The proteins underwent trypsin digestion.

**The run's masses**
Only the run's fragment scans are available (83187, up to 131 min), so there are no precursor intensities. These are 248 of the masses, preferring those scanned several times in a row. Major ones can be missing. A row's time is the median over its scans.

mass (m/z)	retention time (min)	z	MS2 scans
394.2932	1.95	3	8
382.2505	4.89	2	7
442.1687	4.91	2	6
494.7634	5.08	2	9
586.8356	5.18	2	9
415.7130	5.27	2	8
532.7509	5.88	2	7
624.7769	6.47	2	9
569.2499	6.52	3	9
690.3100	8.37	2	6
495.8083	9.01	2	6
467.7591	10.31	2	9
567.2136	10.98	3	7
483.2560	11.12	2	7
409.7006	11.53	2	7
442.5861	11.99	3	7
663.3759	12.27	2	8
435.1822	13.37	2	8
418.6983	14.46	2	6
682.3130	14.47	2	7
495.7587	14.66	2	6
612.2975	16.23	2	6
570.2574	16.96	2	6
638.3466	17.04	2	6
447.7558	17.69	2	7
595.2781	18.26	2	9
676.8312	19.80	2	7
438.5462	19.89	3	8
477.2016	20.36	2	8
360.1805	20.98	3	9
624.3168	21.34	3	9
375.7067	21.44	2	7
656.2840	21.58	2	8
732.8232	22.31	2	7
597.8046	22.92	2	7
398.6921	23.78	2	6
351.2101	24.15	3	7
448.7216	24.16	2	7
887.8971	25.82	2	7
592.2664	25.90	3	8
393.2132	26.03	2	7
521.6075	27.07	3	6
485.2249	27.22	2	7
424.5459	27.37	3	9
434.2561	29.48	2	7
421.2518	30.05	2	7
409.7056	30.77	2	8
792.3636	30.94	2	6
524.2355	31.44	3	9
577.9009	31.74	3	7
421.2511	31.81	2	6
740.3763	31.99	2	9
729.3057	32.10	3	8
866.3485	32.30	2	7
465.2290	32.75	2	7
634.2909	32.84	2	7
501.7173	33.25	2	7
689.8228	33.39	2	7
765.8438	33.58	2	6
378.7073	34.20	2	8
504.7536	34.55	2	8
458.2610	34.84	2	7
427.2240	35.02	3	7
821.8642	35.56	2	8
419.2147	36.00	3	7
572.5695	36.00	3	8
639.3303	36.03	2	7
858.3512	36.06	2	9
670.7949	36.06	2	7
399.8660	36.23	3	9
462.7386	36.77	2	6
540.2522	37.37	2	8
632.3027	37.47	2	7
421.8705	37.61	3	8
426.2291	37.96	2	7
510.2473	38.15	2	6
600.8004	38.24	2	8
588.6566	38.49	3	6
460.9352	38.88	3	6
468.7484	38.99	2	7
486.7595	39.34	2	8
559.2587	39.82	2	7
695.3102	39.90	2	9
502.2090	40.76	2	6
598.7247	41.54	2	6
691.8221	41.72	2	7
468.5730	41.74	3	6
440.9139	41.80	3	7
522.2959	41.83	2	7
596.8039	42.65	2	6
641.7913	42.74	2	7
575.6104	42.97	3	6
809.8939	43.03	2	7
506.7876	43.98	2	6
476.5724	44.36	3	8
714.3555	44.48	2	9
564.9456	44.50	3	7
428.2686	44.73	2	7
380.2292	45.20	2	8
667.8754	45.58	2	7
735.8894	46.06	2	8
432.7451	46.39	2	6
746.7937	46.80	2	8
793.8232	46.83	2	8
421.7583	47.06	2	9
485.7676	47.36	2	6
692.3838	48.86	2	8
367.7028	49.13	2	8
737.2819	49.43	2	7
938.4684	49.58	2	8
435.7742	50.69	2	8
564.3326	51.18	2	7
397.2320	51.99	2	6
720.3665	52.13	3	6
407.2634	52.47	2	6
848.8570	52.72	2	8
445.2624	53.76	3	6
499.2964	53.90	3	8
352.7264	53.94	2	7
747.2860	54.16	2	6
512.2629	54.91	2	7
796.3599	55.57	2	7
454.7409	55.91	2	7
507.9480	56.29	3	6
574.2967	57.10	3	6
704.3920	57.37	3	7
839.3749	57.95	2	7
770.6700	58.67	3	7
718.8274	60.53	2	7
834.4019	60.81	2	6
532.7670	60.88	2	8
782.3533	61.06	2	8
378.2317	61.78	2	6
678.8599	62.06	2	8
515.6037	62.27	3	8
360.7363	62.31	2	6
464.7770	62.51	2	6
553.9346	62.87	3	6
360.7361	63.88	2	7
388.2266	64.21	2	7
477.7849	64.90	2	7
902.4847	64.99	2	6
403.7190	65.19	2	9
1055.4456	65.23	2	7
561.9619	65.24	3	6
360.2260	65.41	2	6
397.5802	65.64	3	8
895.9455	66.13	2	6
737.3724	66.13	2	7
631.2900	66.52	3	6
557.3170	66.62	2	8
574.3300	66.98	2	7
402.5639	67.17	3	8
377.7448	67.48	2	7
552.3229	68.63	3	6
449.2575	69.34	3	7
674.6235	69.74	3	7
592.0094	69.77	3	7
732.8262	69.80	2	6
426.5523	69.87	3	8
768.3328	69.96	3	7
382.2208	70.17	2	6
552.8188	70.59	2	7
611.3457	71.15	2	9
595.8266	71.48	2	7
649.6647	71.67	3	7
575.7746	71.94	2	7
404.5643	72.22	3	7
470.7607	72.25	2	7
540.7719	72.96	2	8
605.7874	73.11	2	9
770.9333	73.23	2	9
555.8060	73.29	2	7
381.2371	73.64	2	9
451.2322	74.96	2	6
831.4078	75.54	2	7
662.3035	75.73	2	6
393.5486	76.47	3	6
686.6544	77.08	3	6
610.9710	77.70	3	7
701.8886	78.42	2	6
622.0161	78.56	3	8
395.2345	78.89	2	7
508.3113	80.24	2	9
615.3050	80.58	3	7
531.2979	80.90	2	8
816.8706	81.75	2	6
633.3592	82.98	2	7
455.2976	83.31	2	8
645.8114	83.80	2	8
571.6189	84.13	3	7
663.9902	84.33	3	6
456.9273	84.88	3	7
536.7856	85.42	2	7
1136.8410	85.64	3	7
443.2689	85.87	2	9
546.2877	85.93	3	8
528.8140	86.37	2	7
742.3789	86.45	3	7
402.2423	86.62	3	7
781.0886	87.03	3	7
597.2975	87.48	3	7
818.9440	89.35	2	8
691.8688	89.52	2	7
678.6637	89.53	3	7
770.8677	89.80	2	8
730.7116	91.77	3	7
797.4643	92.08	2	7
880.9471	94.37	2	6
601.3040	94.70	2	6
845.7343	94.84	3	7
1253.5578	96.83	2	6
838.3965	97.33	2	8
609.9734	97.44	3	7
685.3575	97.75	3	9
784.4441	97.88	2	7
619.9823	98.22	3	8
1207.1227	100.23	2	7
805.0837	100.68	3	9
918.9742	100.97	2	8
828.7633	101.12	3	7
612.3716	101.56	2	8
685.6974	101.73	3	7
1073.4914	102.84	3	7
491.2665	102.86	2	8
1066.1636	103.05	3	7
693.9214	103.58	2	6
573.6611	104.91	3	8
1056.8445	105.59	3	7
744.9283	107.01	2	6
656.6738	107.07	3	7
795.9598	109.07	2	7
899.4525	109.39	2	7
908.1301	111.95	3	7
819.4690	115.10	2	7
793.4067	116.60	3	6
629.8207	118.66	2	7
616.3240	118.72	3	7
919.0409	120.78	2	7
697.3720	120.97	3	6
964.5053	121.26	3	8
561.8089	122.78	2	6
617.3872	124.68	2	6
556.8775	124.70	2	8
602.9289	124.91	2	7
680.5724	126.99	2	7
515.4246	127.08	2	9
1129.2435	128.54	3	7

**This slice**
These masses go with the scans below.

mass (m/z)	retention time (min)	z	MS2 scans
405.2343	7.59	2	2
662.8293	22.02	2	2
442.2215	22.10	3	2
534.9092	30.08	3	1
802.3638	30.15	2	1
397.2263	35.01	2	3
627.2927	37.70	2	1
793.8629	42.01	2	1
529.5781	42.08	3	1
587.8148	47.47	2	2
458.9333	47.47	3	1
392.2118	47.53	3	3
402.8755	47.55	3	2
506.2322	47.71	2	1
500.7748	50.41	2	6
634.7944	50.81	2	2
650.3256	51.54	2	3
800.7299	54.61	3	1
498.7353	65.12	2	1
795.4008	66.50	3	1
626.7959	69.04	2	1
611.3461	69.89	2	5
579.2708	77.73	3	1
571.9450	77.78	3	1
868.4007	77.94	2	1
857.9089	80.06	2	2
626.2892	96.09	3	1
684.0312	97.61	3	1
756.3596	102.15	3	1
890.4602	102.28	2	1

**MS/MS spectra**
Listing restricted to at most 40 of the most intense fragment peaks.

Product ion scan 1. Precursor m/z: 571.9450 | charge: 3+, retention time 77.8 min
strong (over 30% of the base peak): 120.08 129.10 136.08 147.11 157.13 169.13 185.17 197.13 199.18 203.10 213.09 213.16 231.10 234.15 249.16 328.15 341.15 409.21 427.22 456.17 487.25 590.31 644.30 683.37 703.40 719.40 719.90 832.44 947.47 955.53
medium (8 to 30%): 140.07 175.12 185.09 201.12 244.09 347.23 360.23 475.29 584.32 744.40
ID: TEPVPDQDELDQLSK [very high]
What each peak is:
y1: 147.11
y2: 234.15
y3: 347.23
y4: 475.29
y5: 590.31
y6: 703.40
y7: 832.44
y8: 947.47
y11²⁺: 644.30
b2: 231.10
b3: 328.15
b4: 427.22
y1-H2O: 129.10
b2-H2O: 213.09
b4-H2O: 409.21
a2: 203.10
internal-PV-CO: 169.13
internal-PV: 197.13
internal-LS: 201.12
internal-DQ: 244.09
internal-PDQ: 341.15
internal-PDQD: 456.17

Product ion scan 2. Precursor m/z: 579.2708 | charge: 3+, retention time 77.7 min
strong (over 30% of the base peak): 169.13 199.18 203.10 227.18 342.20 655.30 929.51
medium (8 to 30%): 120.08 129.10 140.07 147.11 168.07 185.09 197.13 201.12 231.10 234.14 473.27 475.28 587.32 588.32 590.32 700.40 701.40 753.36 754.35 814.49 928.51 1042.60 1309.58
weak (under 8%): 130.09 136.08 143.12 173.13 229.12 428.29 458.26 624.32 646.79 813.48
ID: TEPVPDQDELDQLSK, carrying a sodium ion in place of a proton (+21.982 Da) at an undetermined site [low]
What each peak is:
y1: 147.11
y2: 234.14
y4: 475.28
y5: 590.32
y11: 1309.58
y11²⁺: 655.30
y13²⁺: 753.36
b2: 231.10
y1-H2O: 129.10
y1-NH3: 130.09
y4-NH3: 458.26
a2: 203.10

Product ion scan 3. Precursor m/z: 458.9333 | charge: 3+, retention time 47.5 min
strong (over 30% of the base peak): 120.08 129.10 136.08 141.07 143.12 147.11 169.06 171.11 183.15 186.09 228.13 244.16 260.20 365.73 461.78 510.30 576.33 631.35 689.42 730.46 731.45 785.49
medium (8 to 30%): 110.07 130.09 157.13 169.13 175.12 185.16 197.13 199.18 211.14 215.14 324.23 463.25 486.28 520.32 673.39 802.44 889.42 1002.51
ID: LGANPHANGGLLLK [very high]
What each peak is:
y1: 147.11
y2: 260.20
y8: 785.49
y9²⁺: 461.78
y10²⁺: 510.30
y13²⁺: 631.35
b2: 171.11
b10: 889.42
b11: 1002.51
y1-H2O: 129.10
y1-NH3: 130.09
a2: 143.12
internal-GGL: 228.13
imm. H: 110.07

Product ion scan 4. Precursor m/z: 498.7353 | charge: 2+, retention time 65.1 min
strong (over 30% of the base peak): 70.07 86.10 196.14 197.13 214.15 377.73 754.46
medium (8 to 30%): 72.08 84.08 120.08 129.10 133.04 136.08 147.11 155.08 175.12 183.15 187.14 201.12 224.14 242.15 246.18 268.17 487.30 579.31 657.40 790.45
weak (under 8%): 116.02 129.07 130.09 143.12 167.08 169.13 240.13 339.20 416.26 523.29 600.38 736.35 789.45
ID: QMLDDFAR selected as M+1 [very low]
What each peak is:
y1: 175.12
y6: 736.35
imm. L/I: 86.10
imm. F: 120.08

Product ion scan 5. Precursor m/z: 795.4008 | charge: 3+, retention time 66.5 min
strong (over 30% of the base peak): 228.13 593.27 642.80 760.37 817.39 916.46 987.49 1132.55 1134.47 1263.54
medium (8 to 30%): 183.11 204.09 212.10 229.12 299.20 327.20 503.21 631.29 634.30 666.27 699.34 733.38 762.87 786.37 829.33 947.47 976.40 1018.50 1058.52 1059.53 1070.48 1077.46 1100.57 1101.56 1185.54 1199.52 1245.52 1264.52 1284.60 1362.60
ID: SSAQEKPQEAEVIAVGPGGMVDGK [high]
What each peak is:
y8: 760.37
y9: 817.39
y10: 916.46
y11: 987.49
y12: 1100.57
b5: 503.21
b11: 1185.54
b11²⁺: 593.27
b12: 1284.60
b12²⁺: 642.80
internal-GPG: 212.10
internal-AVG: 228.13
internal-EV: 229.12

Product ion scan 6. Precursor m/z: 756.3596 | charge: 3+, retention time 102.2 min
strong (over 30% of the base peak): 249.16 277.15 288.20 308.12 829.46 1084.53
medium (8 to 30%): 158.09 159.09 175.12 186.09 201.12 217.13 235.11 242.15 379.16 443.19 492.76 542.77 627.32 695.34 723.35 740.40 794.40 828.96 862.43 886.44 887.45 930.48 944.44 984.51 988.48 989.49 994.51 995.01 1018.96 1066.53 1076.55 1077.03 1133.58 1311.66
ID: SGYAFDWQNLPTYTEMSKK selected as M+1 [high]
What each peak is:
y9: 1084.53
y9²⁺: 542.77
y11: 1311.66
y15²⁺: 944.44
b3: 308.12
b4: 379.16
y9-H2O: 1066.53
imm. W: 159.09

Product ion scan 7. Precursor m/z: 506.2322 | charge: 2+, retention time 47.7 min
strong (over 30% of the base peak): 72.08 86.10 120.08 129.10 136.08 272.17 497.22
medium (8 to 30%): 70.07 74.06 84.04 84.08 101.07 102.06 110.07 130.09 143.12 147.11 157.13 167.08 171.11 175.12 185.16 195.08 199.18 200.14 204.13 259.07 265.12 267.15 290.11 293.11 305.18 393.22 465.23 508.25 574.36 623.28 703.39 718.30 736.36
ID: QM[Oxidation]LDDFAR [very high]
What each peak is:
y1: 175.12
y3: 393.22
y4: 508.25
y5: 623.28
y6: 736.36
b2-NH3: 259.07
a1: 101.07
precursor-H2O²⁺: 497.22
imm. Q-NH3: 84.04
imm. L/I: 86.10
imm. F: 120.08

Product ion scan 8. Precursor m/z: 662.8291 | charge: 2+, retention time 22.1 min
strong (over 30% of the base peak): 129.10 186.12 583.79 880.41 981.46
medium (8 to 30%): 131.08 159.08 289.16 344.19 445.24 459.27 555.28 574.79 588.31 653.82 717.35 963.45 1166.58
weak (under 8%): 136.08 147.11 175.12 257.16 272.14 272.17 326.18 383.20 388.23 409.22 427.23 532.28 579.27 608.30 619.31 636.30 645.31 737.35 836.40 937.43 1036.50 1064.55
ID: SAGKTYEEAVGGR [very high]
What each peak is:
y1: 175.12
y3: 289.16
y4: 388.23
y5: 459.27
y6: 588.31
y7: 717.35
y8: 880.41
y9: 981.46
y10²⁺: 555.28
y11: 1166.58
y11²⁺: 583.79
y12²⁺: 619.31
b2: 159.08
b4: 344.19
b5: 445.24
b6: 608.30
b7: 737.35
b9: 937.43
b10: 1036.50
y3-NH3: 272.14
y9-H2O: 963.45
y11-H2O²⁺: 574.79
b4-H2O: 326.18
b5-H2O: 427.23
a2: 131.08
precursor-H2O²⁺: 653.82
internal-GK: 186.12
internal-AGK: 257.16
imm. Y: 136.08

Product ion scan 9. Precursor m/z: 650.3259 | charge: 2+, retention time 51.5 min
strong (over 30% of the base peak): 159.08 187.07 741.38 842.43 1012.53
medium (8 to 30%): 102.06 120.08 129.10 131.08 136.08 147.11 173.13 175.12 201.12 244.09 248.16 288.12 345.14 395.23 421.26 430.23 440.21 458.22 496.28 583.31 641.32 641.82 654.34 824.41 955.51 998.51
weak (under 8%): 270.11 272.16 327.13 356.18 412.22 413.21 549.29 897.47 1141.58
ID: TGEGLTSASTFTK [very high]
What each peak is:
y1: 147.11
y2: 248.16
y3: 395.23
y4: 496.28
y5: 583.31
y6: 654.34
y7: 741.38
y8: 842.43
y9: 955.51
y10: 1012.53
y11: 1141.58
b2: 159.08
b3: 288.12
b4: 345.14
b5: 458.22
y1-H2O: 129.10
y8-H2O: 824.41
b3-H2O: 270.11
b4-H2O: 327.13
b5-H2O: 440.21
a2: 131.08
a5: 430.23
precursor-H2O²⁺: 641.32
precursor-NH3²⁺: 641.82
internal-GE: 187.07
internal-GEG: 244.09
internal-GLT: 272.16
imm. E: 102.06
imm. F: 120.08

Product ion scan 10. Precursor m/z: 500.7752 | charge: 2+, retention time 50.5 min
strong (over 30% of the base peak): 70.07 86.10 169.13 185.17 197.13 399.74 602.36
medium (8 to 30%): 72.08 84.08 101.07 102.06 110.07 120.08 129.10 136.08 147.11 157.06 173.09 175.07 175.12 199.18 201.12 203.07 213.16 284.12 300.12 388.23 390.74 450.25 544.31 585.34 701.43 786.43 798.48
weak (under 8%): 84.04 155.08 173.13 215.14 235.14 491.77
ID: SDPVTLNVR [very high]
What each peak is:
y1: 175.12
y3: 388.23
y5: 602.36
y6: 701.43
y7: 798.48
y7²⁺: 399.74
b2: 203.07
b3: 300.12
y5-NH3: 585.34
y7-H2O²⁺: 390.74
a2: 175.07
precursor-H2O²⁺: 491.77
internal-PV-CO: 169.13
internal-VT-CO: 173.13
internal-PV: 197.13
internal-VT: 201.12
internal-TL: 215.14
imm. P: 70.07
imm. V: 72.08
imm. L/I: 86.10

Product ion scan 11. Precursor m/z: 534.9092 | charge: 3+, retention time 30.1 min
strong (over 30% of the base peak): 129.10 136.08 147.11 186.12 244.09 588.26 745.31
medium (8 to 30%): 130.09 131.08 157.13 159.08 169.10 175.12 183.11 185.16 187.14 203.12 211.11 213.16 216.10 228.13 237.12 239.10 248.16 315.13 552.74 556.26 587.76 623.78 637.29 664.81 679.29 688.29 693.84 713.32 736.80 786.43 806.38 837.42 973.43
ID: INEAAMGYKDDM[Oxidation]TK [high]; INEAAM[Oxidation]GYKDDMTK [very low]
The peaks do not settle the modification site.
What each peak is, taking the likeliest candidate:
y1: 147.11
y2: 248.16
y8: 973.43
y9²⁺: 552.74
y10²⁺: 588.26
y11²⁺: 623.78
y12²⁺: 688.29
y13²⁺: 745.31
b2: 228.13
y1-H2O: 129.10
y1-NH3: 130.09
y10-CH4SO²⁺: 556.26
y12-H2O²⁺: 679.29
y13-CH4SO²⁺: 713.32
y13-NH3²⁺: 736.80
b2-NH3: 211.11
internal-NE-CO: 216.10
internal-NE: 244.09
internal-NEA: 315.13
imm. Y: 136.08

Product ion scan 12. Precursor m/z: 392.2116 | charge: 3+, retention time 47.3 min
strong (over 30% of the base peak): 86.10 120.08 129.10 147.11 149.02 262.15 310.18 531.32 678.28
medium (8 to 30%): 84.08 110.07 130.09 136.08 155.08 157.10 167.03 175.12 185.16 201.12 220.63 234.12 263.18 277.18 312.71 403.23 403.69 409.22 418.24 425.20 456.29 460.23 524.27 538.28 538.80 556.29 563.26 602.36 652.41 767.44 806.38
ID: VGVIKDWDSR [very high]
What each peak is:
y1: 175.12
y2: 262.15
y4: 563.26
y5: 678.28
y6: 806.38
y6²⁺: 403.69
y7²⁺: 460.23
y9²⁺: 538.28
b2: 157.10
a2: 129.10
imm. K-NH3: 84.08
imm. L/I: 86.10

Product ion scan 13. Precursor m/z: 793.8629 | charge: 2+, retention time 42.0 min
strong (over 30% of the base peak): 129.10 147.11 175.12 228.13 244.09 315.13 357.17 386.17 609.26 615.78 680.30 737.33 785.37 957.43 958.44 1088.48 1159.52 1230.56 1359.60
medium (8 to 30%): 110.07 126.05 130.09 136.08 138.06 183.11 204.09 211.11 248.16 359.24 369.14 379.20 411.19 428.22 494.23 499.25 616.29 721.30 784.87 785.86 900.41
Against scan 11, this peptide measures about 15.99 Da lighter. Shared peaks include scan 11's b2, y1 and y2. Shifted by that mass, divided by the ion's charge: scan 11's y8 to 957.43, y11²⁺ to 615.78, y12²⁺ to 680.30, y13²⁺ to 737.33.
ID: INEAAMGYKDDMTK [very high]
What each peak is:
y1: 147.11
y2: 248.16
y3: 379.20
y4: 494.23
y5: 609.26
y7: 900.41
y8: 957.43
y9: 1088.48
y10: 1159.52
y11: 1230.56
y11²⁺: 615.78
y12: 1359.60
y12²⁺: 680.30
y13²⁺: 737.33
b2: 228.13
b3: 357.17
b4: 428.22
b5: 499.25
y1-H2O: 129.10
y1-NH3: 130.09
b2-NH3: 211.11
b4-NH3: 411.19
precursor-H2O²⁺: 784.87
internal-NE: 244.09
internal-NEA: 315.13
internal-NEAA: 386.17
imm. Y: 136.08

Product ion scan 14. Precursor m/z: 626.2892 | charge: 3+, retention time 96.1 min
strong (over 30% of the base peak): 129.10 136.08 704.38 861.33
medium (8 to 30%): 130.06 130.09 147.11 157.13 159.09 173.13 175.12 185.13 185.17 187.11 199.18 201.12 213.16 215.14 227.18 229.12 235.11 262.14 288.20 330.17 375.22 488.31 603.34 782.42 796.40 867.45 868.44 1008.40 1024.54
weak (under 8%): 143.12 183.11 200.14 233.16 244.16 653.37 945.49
ID: SGETHYADFYTDLLDK selected as M+2 [very high]
What each peak is:
y1: 147.11
y2: 262.14
y3: 375.22
y4: 488.31
y5: 603.34
y6: 704.38
y7: 867.45
b8: 861.33
b9: 1008.40
y1-H2O: 129.10
y1-NH3: 130.09
internal-LL-CO: 199.18
internal-DL-CO: 201.12
internal-LL: 227.18
internal-DL: 229.12
internal-YA: 235.11
internal-TDL: 330.17
imm. Y: 136.08

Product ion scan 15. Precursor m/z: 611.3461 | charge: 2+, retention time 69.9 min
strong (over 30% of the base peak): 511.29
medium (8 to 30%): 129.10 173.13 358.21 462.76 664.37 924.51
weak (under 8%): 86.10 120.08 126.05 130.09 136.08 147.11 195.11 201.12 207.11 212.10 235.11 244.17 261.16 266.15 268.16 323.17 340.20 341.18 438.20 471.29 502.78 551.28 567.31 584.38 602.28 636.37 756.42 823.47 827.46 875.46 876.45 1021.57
ID: SLPPAGDILPNK [very high]
What each peak is:
y1: 147.11
y2: 261.16
y3: 358.21
y4: 471.29
y5: 584.38
y7: 756.42
y8: 827.46
y9: 924.51
y9²⁺: 462.76
y10: 1021.57
y10²⁺: 511.29
b2: 201.12
y1-H2O: 129.10
y1-NH3: 130.09
y3-H2O: 340.20
y3-NH3: 341.18
y10-NH3²⁺: 502.78
a2: 173.13
internal-PP: 195.11
internal-PN: 212.10
internal-PPA: 266.15
internal-PPAG: 323.17
internal-PPAGD: 438.20
internal-PPAGDI: 551.28
internal-PAGDIL: 567.31
imm. L/I: 86.10

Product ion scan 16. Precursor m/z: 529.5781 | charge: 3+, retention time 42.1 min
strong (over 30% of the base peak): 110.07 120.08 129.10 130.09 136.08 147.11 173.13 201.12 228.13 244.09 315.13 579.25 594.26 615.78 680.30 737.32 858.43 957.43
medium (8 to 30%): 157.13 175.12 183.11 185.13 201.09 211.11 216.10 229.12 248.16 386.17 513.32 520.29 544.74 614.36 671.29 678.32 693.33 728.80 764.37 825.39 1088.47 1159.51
Same neutral mass as scan 13, at another charge and at about the same time. Recurring here: that scan's y1, y2, y8, y9, y10, y11²⁺, y12²⁺ and y13²⁺.
ID: INEAAMGYKDDMTK [very high]
What each peak is:
y1: 147.11
y2: 248.16
y8: 957.43
y9: 1088.47
y9²⁺: 544.74
y10: 1159.51
y11²⁺: 615.78
y12²⁺: 680.30
y13²⁺: 737.32
b2: 228.13
y1-H2O: 129.10
y1-NH3: 130.09
y12-H2O²⁺: 671.29
y13-NH3²⁺: 728.80
b2-NH3: 211.11
internal-NEA: 315.13
internal-NEAA: 386.17
imm. Y: 136.08

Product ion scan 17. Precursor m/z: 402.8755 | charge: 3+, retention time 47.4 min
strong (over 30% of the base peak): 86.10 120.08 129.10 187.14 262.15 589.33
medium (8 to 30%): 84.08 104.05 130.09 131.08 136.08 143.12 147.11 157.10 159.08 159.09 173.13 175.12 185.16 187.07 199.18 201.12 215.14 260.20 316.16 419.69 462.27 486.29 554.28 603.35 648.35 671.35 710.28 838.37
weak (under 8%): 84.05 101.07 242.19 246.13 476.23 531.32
Compared with scan 12, this peptide measures about 31.99 Da heavier. Recurring here: scan 12's b2, y1 and y2. Moved by the same mass, divided by the ion's charge: that scan's y5 to 710.28, y6 to 838.37, y6²⁺ to 419.69, y7²⁺ to 476.23, y9²⁺ to 554.28.
ID: VGVIKDW[Dioxidation]DSR [high]
What each peak is:
y1: 175.12
y2: 262.15
y5: 710.28
y6: 838.37
y6²⁺: 419.69
y7²⁺: 476.23
y9²⁺: 554.28
b2: 157.10
a2: 129.10
imm. K-NH3: 84.08
imm. L/I: 86.10
imm. W: 159.09

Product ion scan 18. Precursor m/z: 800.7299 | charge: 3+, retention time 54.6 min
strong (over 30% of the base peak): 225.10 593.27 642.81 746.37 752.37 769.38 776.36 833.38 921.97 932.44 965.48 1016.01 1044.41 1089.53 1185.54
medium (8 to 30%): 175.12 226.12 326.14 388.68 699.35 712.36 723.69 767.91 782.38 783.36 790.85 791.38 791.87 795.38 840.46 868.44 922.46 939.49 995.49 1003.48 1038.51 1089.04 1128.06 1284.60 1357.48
Relative to scan 5, the neutral mass is about 15.99 Da heavier. Shared peaks include scan 5's b11, b11²⁺, b12 and b12²⁺. Shifted by that mass: that scan's y8 to 776.36, y9 to 833.38, y10 to 932.44, y11 to 1003.48.
ID: SSAQEKPQEAEVIAVGPGGM[Oxidation]VDGK [low]; SSAQEKPQEAEVIAVGP[Oxidation]GGMVDGK [low]
The peaks do not settle the modification site.
What each peak is, taking the likeliest candidate:
y8: 776.36
y8²⁺: 388.68
y9: 833.38
y10: 932.44
y11: 1003.48
b11: 1185.54
b11²⁺: 593.27
b12: 1284.60
b12²⁺: 642.81
b13²⁺: 699.35
y8-CH4SO: 712.36
y9-CH4SO: 769.38
y10-CH4SO: 868.44
y11-CH4SO: 939.49

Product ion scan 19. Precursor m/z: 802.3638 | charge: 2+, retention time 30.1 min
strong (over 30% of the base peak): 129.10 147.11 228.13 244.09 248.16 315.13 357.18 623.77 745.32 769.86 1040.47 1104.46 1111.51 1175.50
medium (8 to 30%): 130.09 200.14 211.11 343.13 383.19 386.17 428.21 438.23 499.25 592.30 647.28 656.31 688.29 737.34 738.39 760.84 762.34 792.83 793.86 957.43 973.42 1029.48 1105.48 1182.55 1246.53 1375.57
ID: INEAAM[Oxidation]GYKDDMTK selected as M+1 [very high]
What each peak is:
y1: 147.11
y2: 248.16
y6: 737.34
y8: 957.43
y9: 1104.46
y10: 1175.50
y11: 1246.53
y11²⁺: 623.77
y12: 1375.57
y12²⁺: 688.29
y13²⁺: 745.32
b2: 228.13
b3: 357.18
b4: 428.21
b5: 499.25
y1-H2O: 129.10
y1-NH3: 130.09
y9-CH4SO: 1040.47
y10-CH4SO: 1111.51
b2-NH3: 211.11
a2: 200.14
precursor-CH4SO²⁺: 769.86
internal-NE: 244.09
internal-NEA: 315.13
internal-NEAA: 386.17

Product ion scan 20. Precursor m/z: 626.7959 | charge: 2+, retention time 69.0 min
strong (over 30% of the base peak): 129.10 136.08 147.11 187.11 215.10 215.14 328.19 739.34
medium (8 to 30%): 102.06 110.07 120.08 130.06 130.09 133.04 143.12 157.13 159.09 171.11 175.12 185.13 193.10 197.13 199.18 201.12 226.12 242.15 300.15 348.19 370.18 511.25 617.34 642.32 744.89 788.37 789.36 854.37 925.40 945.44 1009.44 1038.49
ID: DVLADPMYNSK [very high]
What each peak is:
y1: 147.11
y3: 348.19
y4: 511.25
y6: 739.34
y6²⁺: 370.18
y7: 854.37
y8: 925.40
y9: 1038.49
b2: 215.10
b3: 328.19
y1-H2O: 129.10
y1-NH3: 130.09
a2: 187.11
internal-LA-CO: 157.13
internal-LA: 185.13
internal-LAD: 300.15
imm. Y: 136.08

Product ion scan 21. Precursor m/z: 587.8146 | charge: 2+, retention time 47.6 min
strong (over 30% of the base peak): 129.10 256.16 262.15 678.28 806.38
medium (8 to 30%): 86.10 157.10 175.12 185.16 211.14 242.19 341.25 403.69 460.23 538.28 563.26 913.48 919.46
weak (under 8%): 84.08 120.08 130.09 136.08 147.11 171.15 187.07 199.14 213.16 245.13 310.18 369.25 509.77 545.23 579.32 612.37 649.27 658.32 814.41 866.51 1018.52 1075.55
Same neutral mass as scan 12, in a different charge state and at about the same time. Recurring here: that scan's y1, y2, y4, y5, y6, y6²⁺, y7²⁺ and y9²⁺.
ID: VGVIKDWDSR [very high]
What each peak is:
y1: 175.12
y2: 262.15
y4: 563.26
y5: 678.28
y6: 806.38
y6²⁺: 403.69
y7: 919.46
y7²⁺: 460.23
y8: 1018.52
y8²⁺: 509.77
y9: 1075.55
y9²⁺: 538.28
b2: 157.10
b3: 256.16
b4: 369.25
b6: 612.37
b8: 913.48
y2-NH3: 245.13
a2: 129.10
a4: 341.25
internal-VI-CO: 185.16
internal-VI: 213.16
internal-IK: 242.19
internal-KDWD: 545.23
imm. K-NH3: 84.08
imm. L/I: 86.10

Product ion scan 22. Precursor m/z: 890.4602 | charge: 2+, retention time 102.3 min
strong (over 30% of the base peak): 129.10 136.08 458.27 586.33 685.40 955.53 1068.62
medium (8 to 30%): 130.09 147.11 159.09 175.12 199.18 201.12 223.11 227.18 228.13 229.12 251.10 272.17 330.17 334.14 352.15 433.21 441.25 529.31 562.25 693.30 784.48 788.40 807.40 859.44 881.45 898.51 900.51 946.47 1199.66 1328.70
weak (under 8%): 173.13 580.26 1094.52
ID: SYTVEMLGNVVGAPSVR selected as M+1 [very high]
What each peak is:
y1: 175.12
y4: 458.27
y5: 529.31
y6: 586.33
y7: 685.40
y9: 898.51
y10: 955.53
y11: 1068.62
y12: 1199.66
y13: 1328.70
b2: 251.10
b3: 352.15
b5: 580.26
b10: 1094.52
y4-NH3: 441.25
b3-H2O: 334.14
b4-H2O: 433.21
b5-H2O: 562.25
a2: 223.11
precursor-NH3²⁺: 881.45
internal-TV-CO: 173.13
internal-TV: 201.12
internal-VGA: 228.13
internal-VE: 229.12
internal-TVE: 330.17
imm. Y: 136.08

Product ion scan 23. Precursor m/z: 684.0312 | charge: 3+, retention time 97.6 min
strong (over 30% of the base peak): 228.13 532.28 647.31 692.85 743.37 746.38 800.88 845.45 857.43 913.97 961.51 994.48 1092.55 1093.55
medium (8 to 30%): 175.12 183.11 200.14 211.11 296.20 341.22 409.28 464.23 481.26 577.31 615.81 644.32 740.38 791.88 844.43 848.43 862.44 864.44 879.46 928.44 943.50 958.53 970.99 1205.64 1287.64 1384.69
ID: EAPLHISNVMLVVDGQATR [high]
What each peak is:
y1: 175.12
y5: 532.28
y6: 647.31
y7: 746.38
y8: 845.45
y9: 958.53
b8: 862.44
b9: 961.51
b9²⁺: 481.26
b10: 1092.55
b11: 1205.64
b8-H2O: 844.43
b9-H2O: 943.50

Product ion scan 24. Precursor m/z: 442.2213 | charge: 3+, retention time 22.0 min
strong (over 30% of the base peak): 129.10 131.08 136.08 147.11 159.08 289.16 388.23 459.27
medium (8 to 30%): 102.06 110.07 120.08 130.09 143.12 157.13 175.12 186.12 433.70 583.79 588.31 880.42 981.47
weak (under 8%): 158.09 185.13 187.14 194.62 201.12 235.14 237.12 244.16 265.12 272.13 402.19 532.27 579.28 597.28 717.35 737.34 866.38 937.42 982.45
Same neutral mass as scan 8, in a different charge state and at about the same time. Shared peaks include that scan's y3, y4, y5, y6, y7, y8, y9 and y11²⁺.
ID: SAGKTYEEAVGGR [very high]
What each peak is:
y1: 175.12
y3: 289.16
y4: 388.23
y4²⁺: 194.62
y5: 459.27
y6: 588.31
y7: 717.35
y8: 880.42
y9: 981.47
y11²⁺: 583.79
b2: 159.08
b7: 737.34
b8: 866.38
b8²⁺: 433.70
b9: 937.42
y1-NH3: 158.09
y3-NH3: 272.13
a2: 131.08
internal-GK: 186.12
internal-TY-CO: 237.12
internal-TY: 265.12
imm. E: 102.06
imm. Y: 136.08

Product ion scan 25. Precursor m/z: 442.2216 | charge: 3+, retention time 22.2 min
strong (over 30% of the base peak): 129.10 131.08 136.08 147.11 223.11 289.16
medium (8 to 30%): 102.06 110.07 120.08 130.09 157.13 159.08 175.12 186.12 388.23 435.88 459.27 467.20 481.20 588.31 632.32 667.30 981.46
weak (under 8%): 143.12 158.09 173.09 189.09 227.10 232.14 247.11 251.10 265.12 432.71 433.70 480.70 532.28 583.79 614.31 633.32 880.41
The same neutral mass as scan 8, in a different charge state and at about the same time. The peaks in common include that scan's y1, y3, y4, y5, y6, y8, y9 and y11²⁺.
ID: SAGKTYEEAVGGR [very high]
What each peak is:
y1: 175.12
y2: 232.14
y3: 289.16
y4: 388.23
y5: 459.27
y6: 588.31
y8: 880.41
y9: 981.46
y11²⁺: 583.79
b2: 159.08
b8²⁺: 433.70
y1-NH3: 158.09
a2: 131.08
imm. E: 102.06
imm. Y: 136.08

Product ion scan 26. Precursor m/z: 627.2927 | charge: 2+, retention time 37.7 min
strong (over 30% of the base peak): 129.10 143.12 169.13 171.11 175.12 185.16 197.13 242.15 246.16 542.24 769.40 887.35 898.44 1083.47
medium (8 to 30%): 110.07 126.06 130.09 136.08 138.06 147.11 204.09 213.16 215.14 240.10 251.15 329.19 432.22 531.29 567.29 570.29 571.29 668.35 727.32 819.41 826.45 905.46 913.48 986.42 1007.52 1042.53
ID: AVPVC[Carbamidomethyl]C[Carbamidomethyl]GTAYR [very high]
What each peak is:
y1: 175.12
y5: 567.29
y6: 727.32
y7: 887.35
y8: 986.42
y9: 1083.47
y9²⁺: 542.24
b2: 171.11
a2: 143.12
imm. Y: 136.08

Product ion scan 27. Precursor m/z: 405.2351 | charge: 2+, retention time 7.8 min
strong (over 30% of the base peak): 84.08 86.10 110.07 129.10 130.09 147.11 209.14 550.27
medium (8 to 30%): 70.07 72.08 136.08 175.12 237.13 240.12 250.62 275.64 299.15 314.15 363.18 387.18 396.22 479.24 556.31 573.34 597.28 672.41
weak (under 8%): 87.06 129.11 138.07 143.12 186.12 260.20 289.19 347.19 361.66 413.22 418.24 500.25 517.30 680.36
ID: HVQNALK [moderate]
What each peak is:
y1: 147.11
y2: 260.20
y5: 573.34
y6: 672.41
b2: 237.13
b4: 479.24
b4²⁺: 240.12
b5: 550.27
b5²⁺: 275.64
y1-H2O: 129.10
y1-NH3: 130.09
y5-NH3: 556.31
b3-H2O: 347.19
a2: 209.14
precursor-H2O²⁺: 396.22
internal-QNA: 314.15
internal-VQNA: 413.22
imm. V: 72.08
imm. K-NH3: 84.08
imm. L/I: 86.10
imm. N: 87.06
imm. H: 110.07

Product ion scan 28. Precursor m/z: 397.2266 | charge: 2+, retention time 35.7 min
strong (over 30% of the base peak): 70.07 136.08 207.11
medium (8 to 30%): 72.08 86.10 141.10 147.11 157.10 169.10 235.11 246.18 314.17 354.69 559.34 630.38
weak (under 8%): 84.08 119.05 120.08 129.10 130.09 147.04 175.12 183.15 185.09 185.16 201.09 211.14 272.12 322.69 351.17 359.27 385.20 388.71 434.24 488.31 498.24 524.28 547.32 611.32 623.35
ID: YAAELVK [very high]
What each peak is:
y1: 147.11
y2: 246.18
y3: 359.27
y4: 488.31
y5: 559.34
y6: 630.38
b2: 235.11
y1-H2O: 129.10
y1-NH3: 130.09
a2: 207.11
internal-AE: 201.09
internal-AAE: 272.12
internal-AEL: 314.17
imm. V: 72.08
imm. K-NH3: 84.08
imm. L/I: 86.10
imm. Y: 136.08

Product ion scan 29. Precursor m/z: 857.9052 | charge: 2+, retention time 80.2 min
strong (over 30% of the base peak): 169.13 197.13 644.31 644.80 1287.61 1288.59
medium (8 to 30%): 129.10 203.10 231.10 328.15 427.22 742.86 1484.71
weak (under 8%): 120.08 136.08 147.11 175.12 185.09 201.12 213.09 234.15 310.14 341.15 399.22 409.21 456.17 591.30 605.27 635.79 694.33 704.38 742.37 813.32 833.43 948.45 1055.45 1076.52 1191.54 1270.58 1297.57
Compared with scan 1, the neutral mass is about 0.98 Da heavier. The peaks in common include that scan's b2, b3, b4, y1 and y2. Shifted by that mass, divided by the ion's charge: scan 1's y5 to 591.30, y6 to 704.38, y7 to 833.43, y8 to 948.45, y11²⁺ to 644.80.
ID: TEPVPDQDELDQ[Deamidated]LSK [high]
What each peak is:
y1: 147.11
y2: 234.15
y5: 591.30
y6: 704.38
y7: 833.43
y8: 948.45
y9: 1076.52
y10: 1191.54
y11: 1288.59
y11²⁺: 644.80
y12²⁺: 694.33
y13: 1484.71
y13²⁺: 742.86
b2: 231.10
b3: 328.15
b4: 427.22
y1-H2O: 129.10
y11-H2O: 1270.58
y11-H2O²⁺: 635.79
b2-H2O: 213.09
b3-H2O: 310.14
b4-H2O: 409.21
a2: 203.10
a4: 399.22
internal-PV-CO: 169.13
internal-PV: 197.13
internal-LS: 201.12
internal-PDQ: 341.15
internal-PDQD: 456.17

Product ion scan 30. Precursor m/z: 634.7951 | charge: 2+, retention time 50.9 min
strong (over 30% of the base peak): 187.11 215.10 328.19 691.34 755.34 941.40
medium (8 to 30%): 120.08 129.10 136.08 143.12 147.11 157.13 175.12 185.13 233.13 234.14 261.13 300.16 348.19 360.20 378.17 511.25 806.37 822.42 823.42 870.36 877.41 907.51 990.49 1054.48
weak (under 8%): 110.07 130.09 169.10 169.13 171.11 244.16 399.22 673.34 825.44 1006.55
Against scan 20, the neutral mass is about 16.00 Da heavier. Shared peaks include that scan's b2, b3, y1, y3 and y4. Moved by the same mass, divided by the ion's charge: scan 20's y6 to 755.34, y6²⁺ to 378.17, y7 to 870.36, y8 to 941.40, y9 to 1054.48.
ID: DVLADPM[Oxidation]YNSK [very high]
What each peak is:
y1: 147.11
y2: 234.14
y3: 348.19
y4: 511.25
y6: 755.34
y6²⁺: 378.17
y7: 870.36
y8: 941.40
y9: 1054.48
b2: 215.10
b3: 328.19
b4: 399.22
y1-H2O: 129.10
y1-NH3: 130.09
y6-CH4SO: 691.34
y7-CH4SO: 806.37
y8-CH4SO: 877.41
y9-CH4SO: 990.49
a2: 187.11
internal-LA-CO: 157.13
internal-LA: 185.13
internal-LAD: 300.16
imm. Y: 136.08

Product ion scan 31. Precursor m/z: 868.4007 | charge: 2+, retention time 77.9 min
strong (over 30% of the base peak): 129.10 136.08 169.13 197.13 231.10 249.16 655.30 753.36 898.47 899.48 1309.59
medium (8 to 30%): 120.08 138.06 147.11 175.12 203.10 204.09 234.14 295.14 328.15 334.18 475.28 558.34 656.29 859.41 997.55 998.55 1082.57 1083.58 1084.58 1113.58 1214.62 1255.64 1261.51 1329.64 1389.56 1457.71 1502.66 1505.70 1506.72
Relative to scan 1, the neutral mass is about 21.97 Da heavier. Recurring here: scan 1's b2, b3, y1, y2 and y4. Moved by the same mass, divided by the ion's charge: scan 1's y11²⁺ to 655.30.
ID: TEPVPDQDELDQLSK plus a sodium ion in place of a proton (+21.982 Da), site not determined [high]
What each peak is:
y1: 147.11
y2: 234.14
y4: 475.28
y11: 1309.59
y11²⁺: 655.30
y13: 1505.70
y13²⁺: 753.36
b2: 231.10
b3: 328.15
b11: 1261.51
b13: 1502.66
y1-H2O: 129.10
a2: 203.10
internal-PV-CO: 169.13
internal-PV: 197.13

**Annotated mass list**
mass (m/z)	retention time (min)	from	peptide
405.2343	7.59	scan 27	HVQNALK (uncertain)
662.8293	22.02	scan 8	SAGKTYEEAVGGR
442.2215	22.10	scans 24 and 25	SAGKTYEEAVGGR
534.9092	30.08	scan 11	INEAAMGYKDDM[Oxidation]TK (site uncertain)
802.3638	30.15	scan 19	INEAAM[Oxidation]GYKDDMTK selected as M+1
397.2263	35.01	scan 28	YAAELVK
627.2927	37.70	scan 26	AVPVC[Carbamidomethyl]C[Carbamidomethyl]GTAYR
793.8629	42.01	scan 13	INEAAMGYKDDMTK
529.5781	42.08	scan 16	INEAAMGYKDDMTK
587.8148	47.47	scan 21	VGVIKDWDSR
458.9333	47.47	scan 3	LGANPHANGGLLLK
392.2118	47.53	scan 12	VGVIKDWDSR
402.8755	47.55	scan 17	VGVIKDW[Dioxidation]DSR
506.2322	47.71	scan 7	QM[Oxidation]LDDFAR
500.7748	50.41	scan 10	SDPVTLNVR
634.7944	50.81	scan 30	DVLADPM[Oxidation]YNSK
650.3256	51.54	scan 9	TGEGLTSASTFTK
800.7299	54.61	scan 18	SSAQEKPQEAEVIAVGPGGM[Oxidation]VDGK (site uncertain)
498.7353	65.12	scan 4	QMLDDFAR selected as M+1 (only a guess)
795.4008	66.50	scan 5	SSAQEKPQEAEVIAVGPGGMVDGK
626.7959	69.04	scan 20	DVLADPMYNSK
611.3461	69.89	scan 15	SLPPAGDILPNK
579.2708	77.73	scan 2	TEPVPDQDELDQLSK plus a sodium ion in place of a proton (+21.982 Da), site not determined (only a guess)
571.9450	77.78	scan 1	TEPVPDQDELDQLSK
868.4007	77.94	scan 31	TEPVPDQDELDQLSK with a sodium ion in place of a proton (+21.982 Da); the site is not settled
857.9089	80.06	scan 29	TEPVPDQDELDQ[Deamidated]LSK
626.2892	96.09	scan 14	SGETHYADFYTDLLDK selected as M+2
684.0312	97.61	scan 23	EAPLHISNVMLVVDGQATR
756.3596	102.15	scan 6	SGYAFDWQNLPTYTEMSKK selected as M+1
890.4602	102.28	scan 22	SYTVEMLGNVVGAPSVR selected as M+1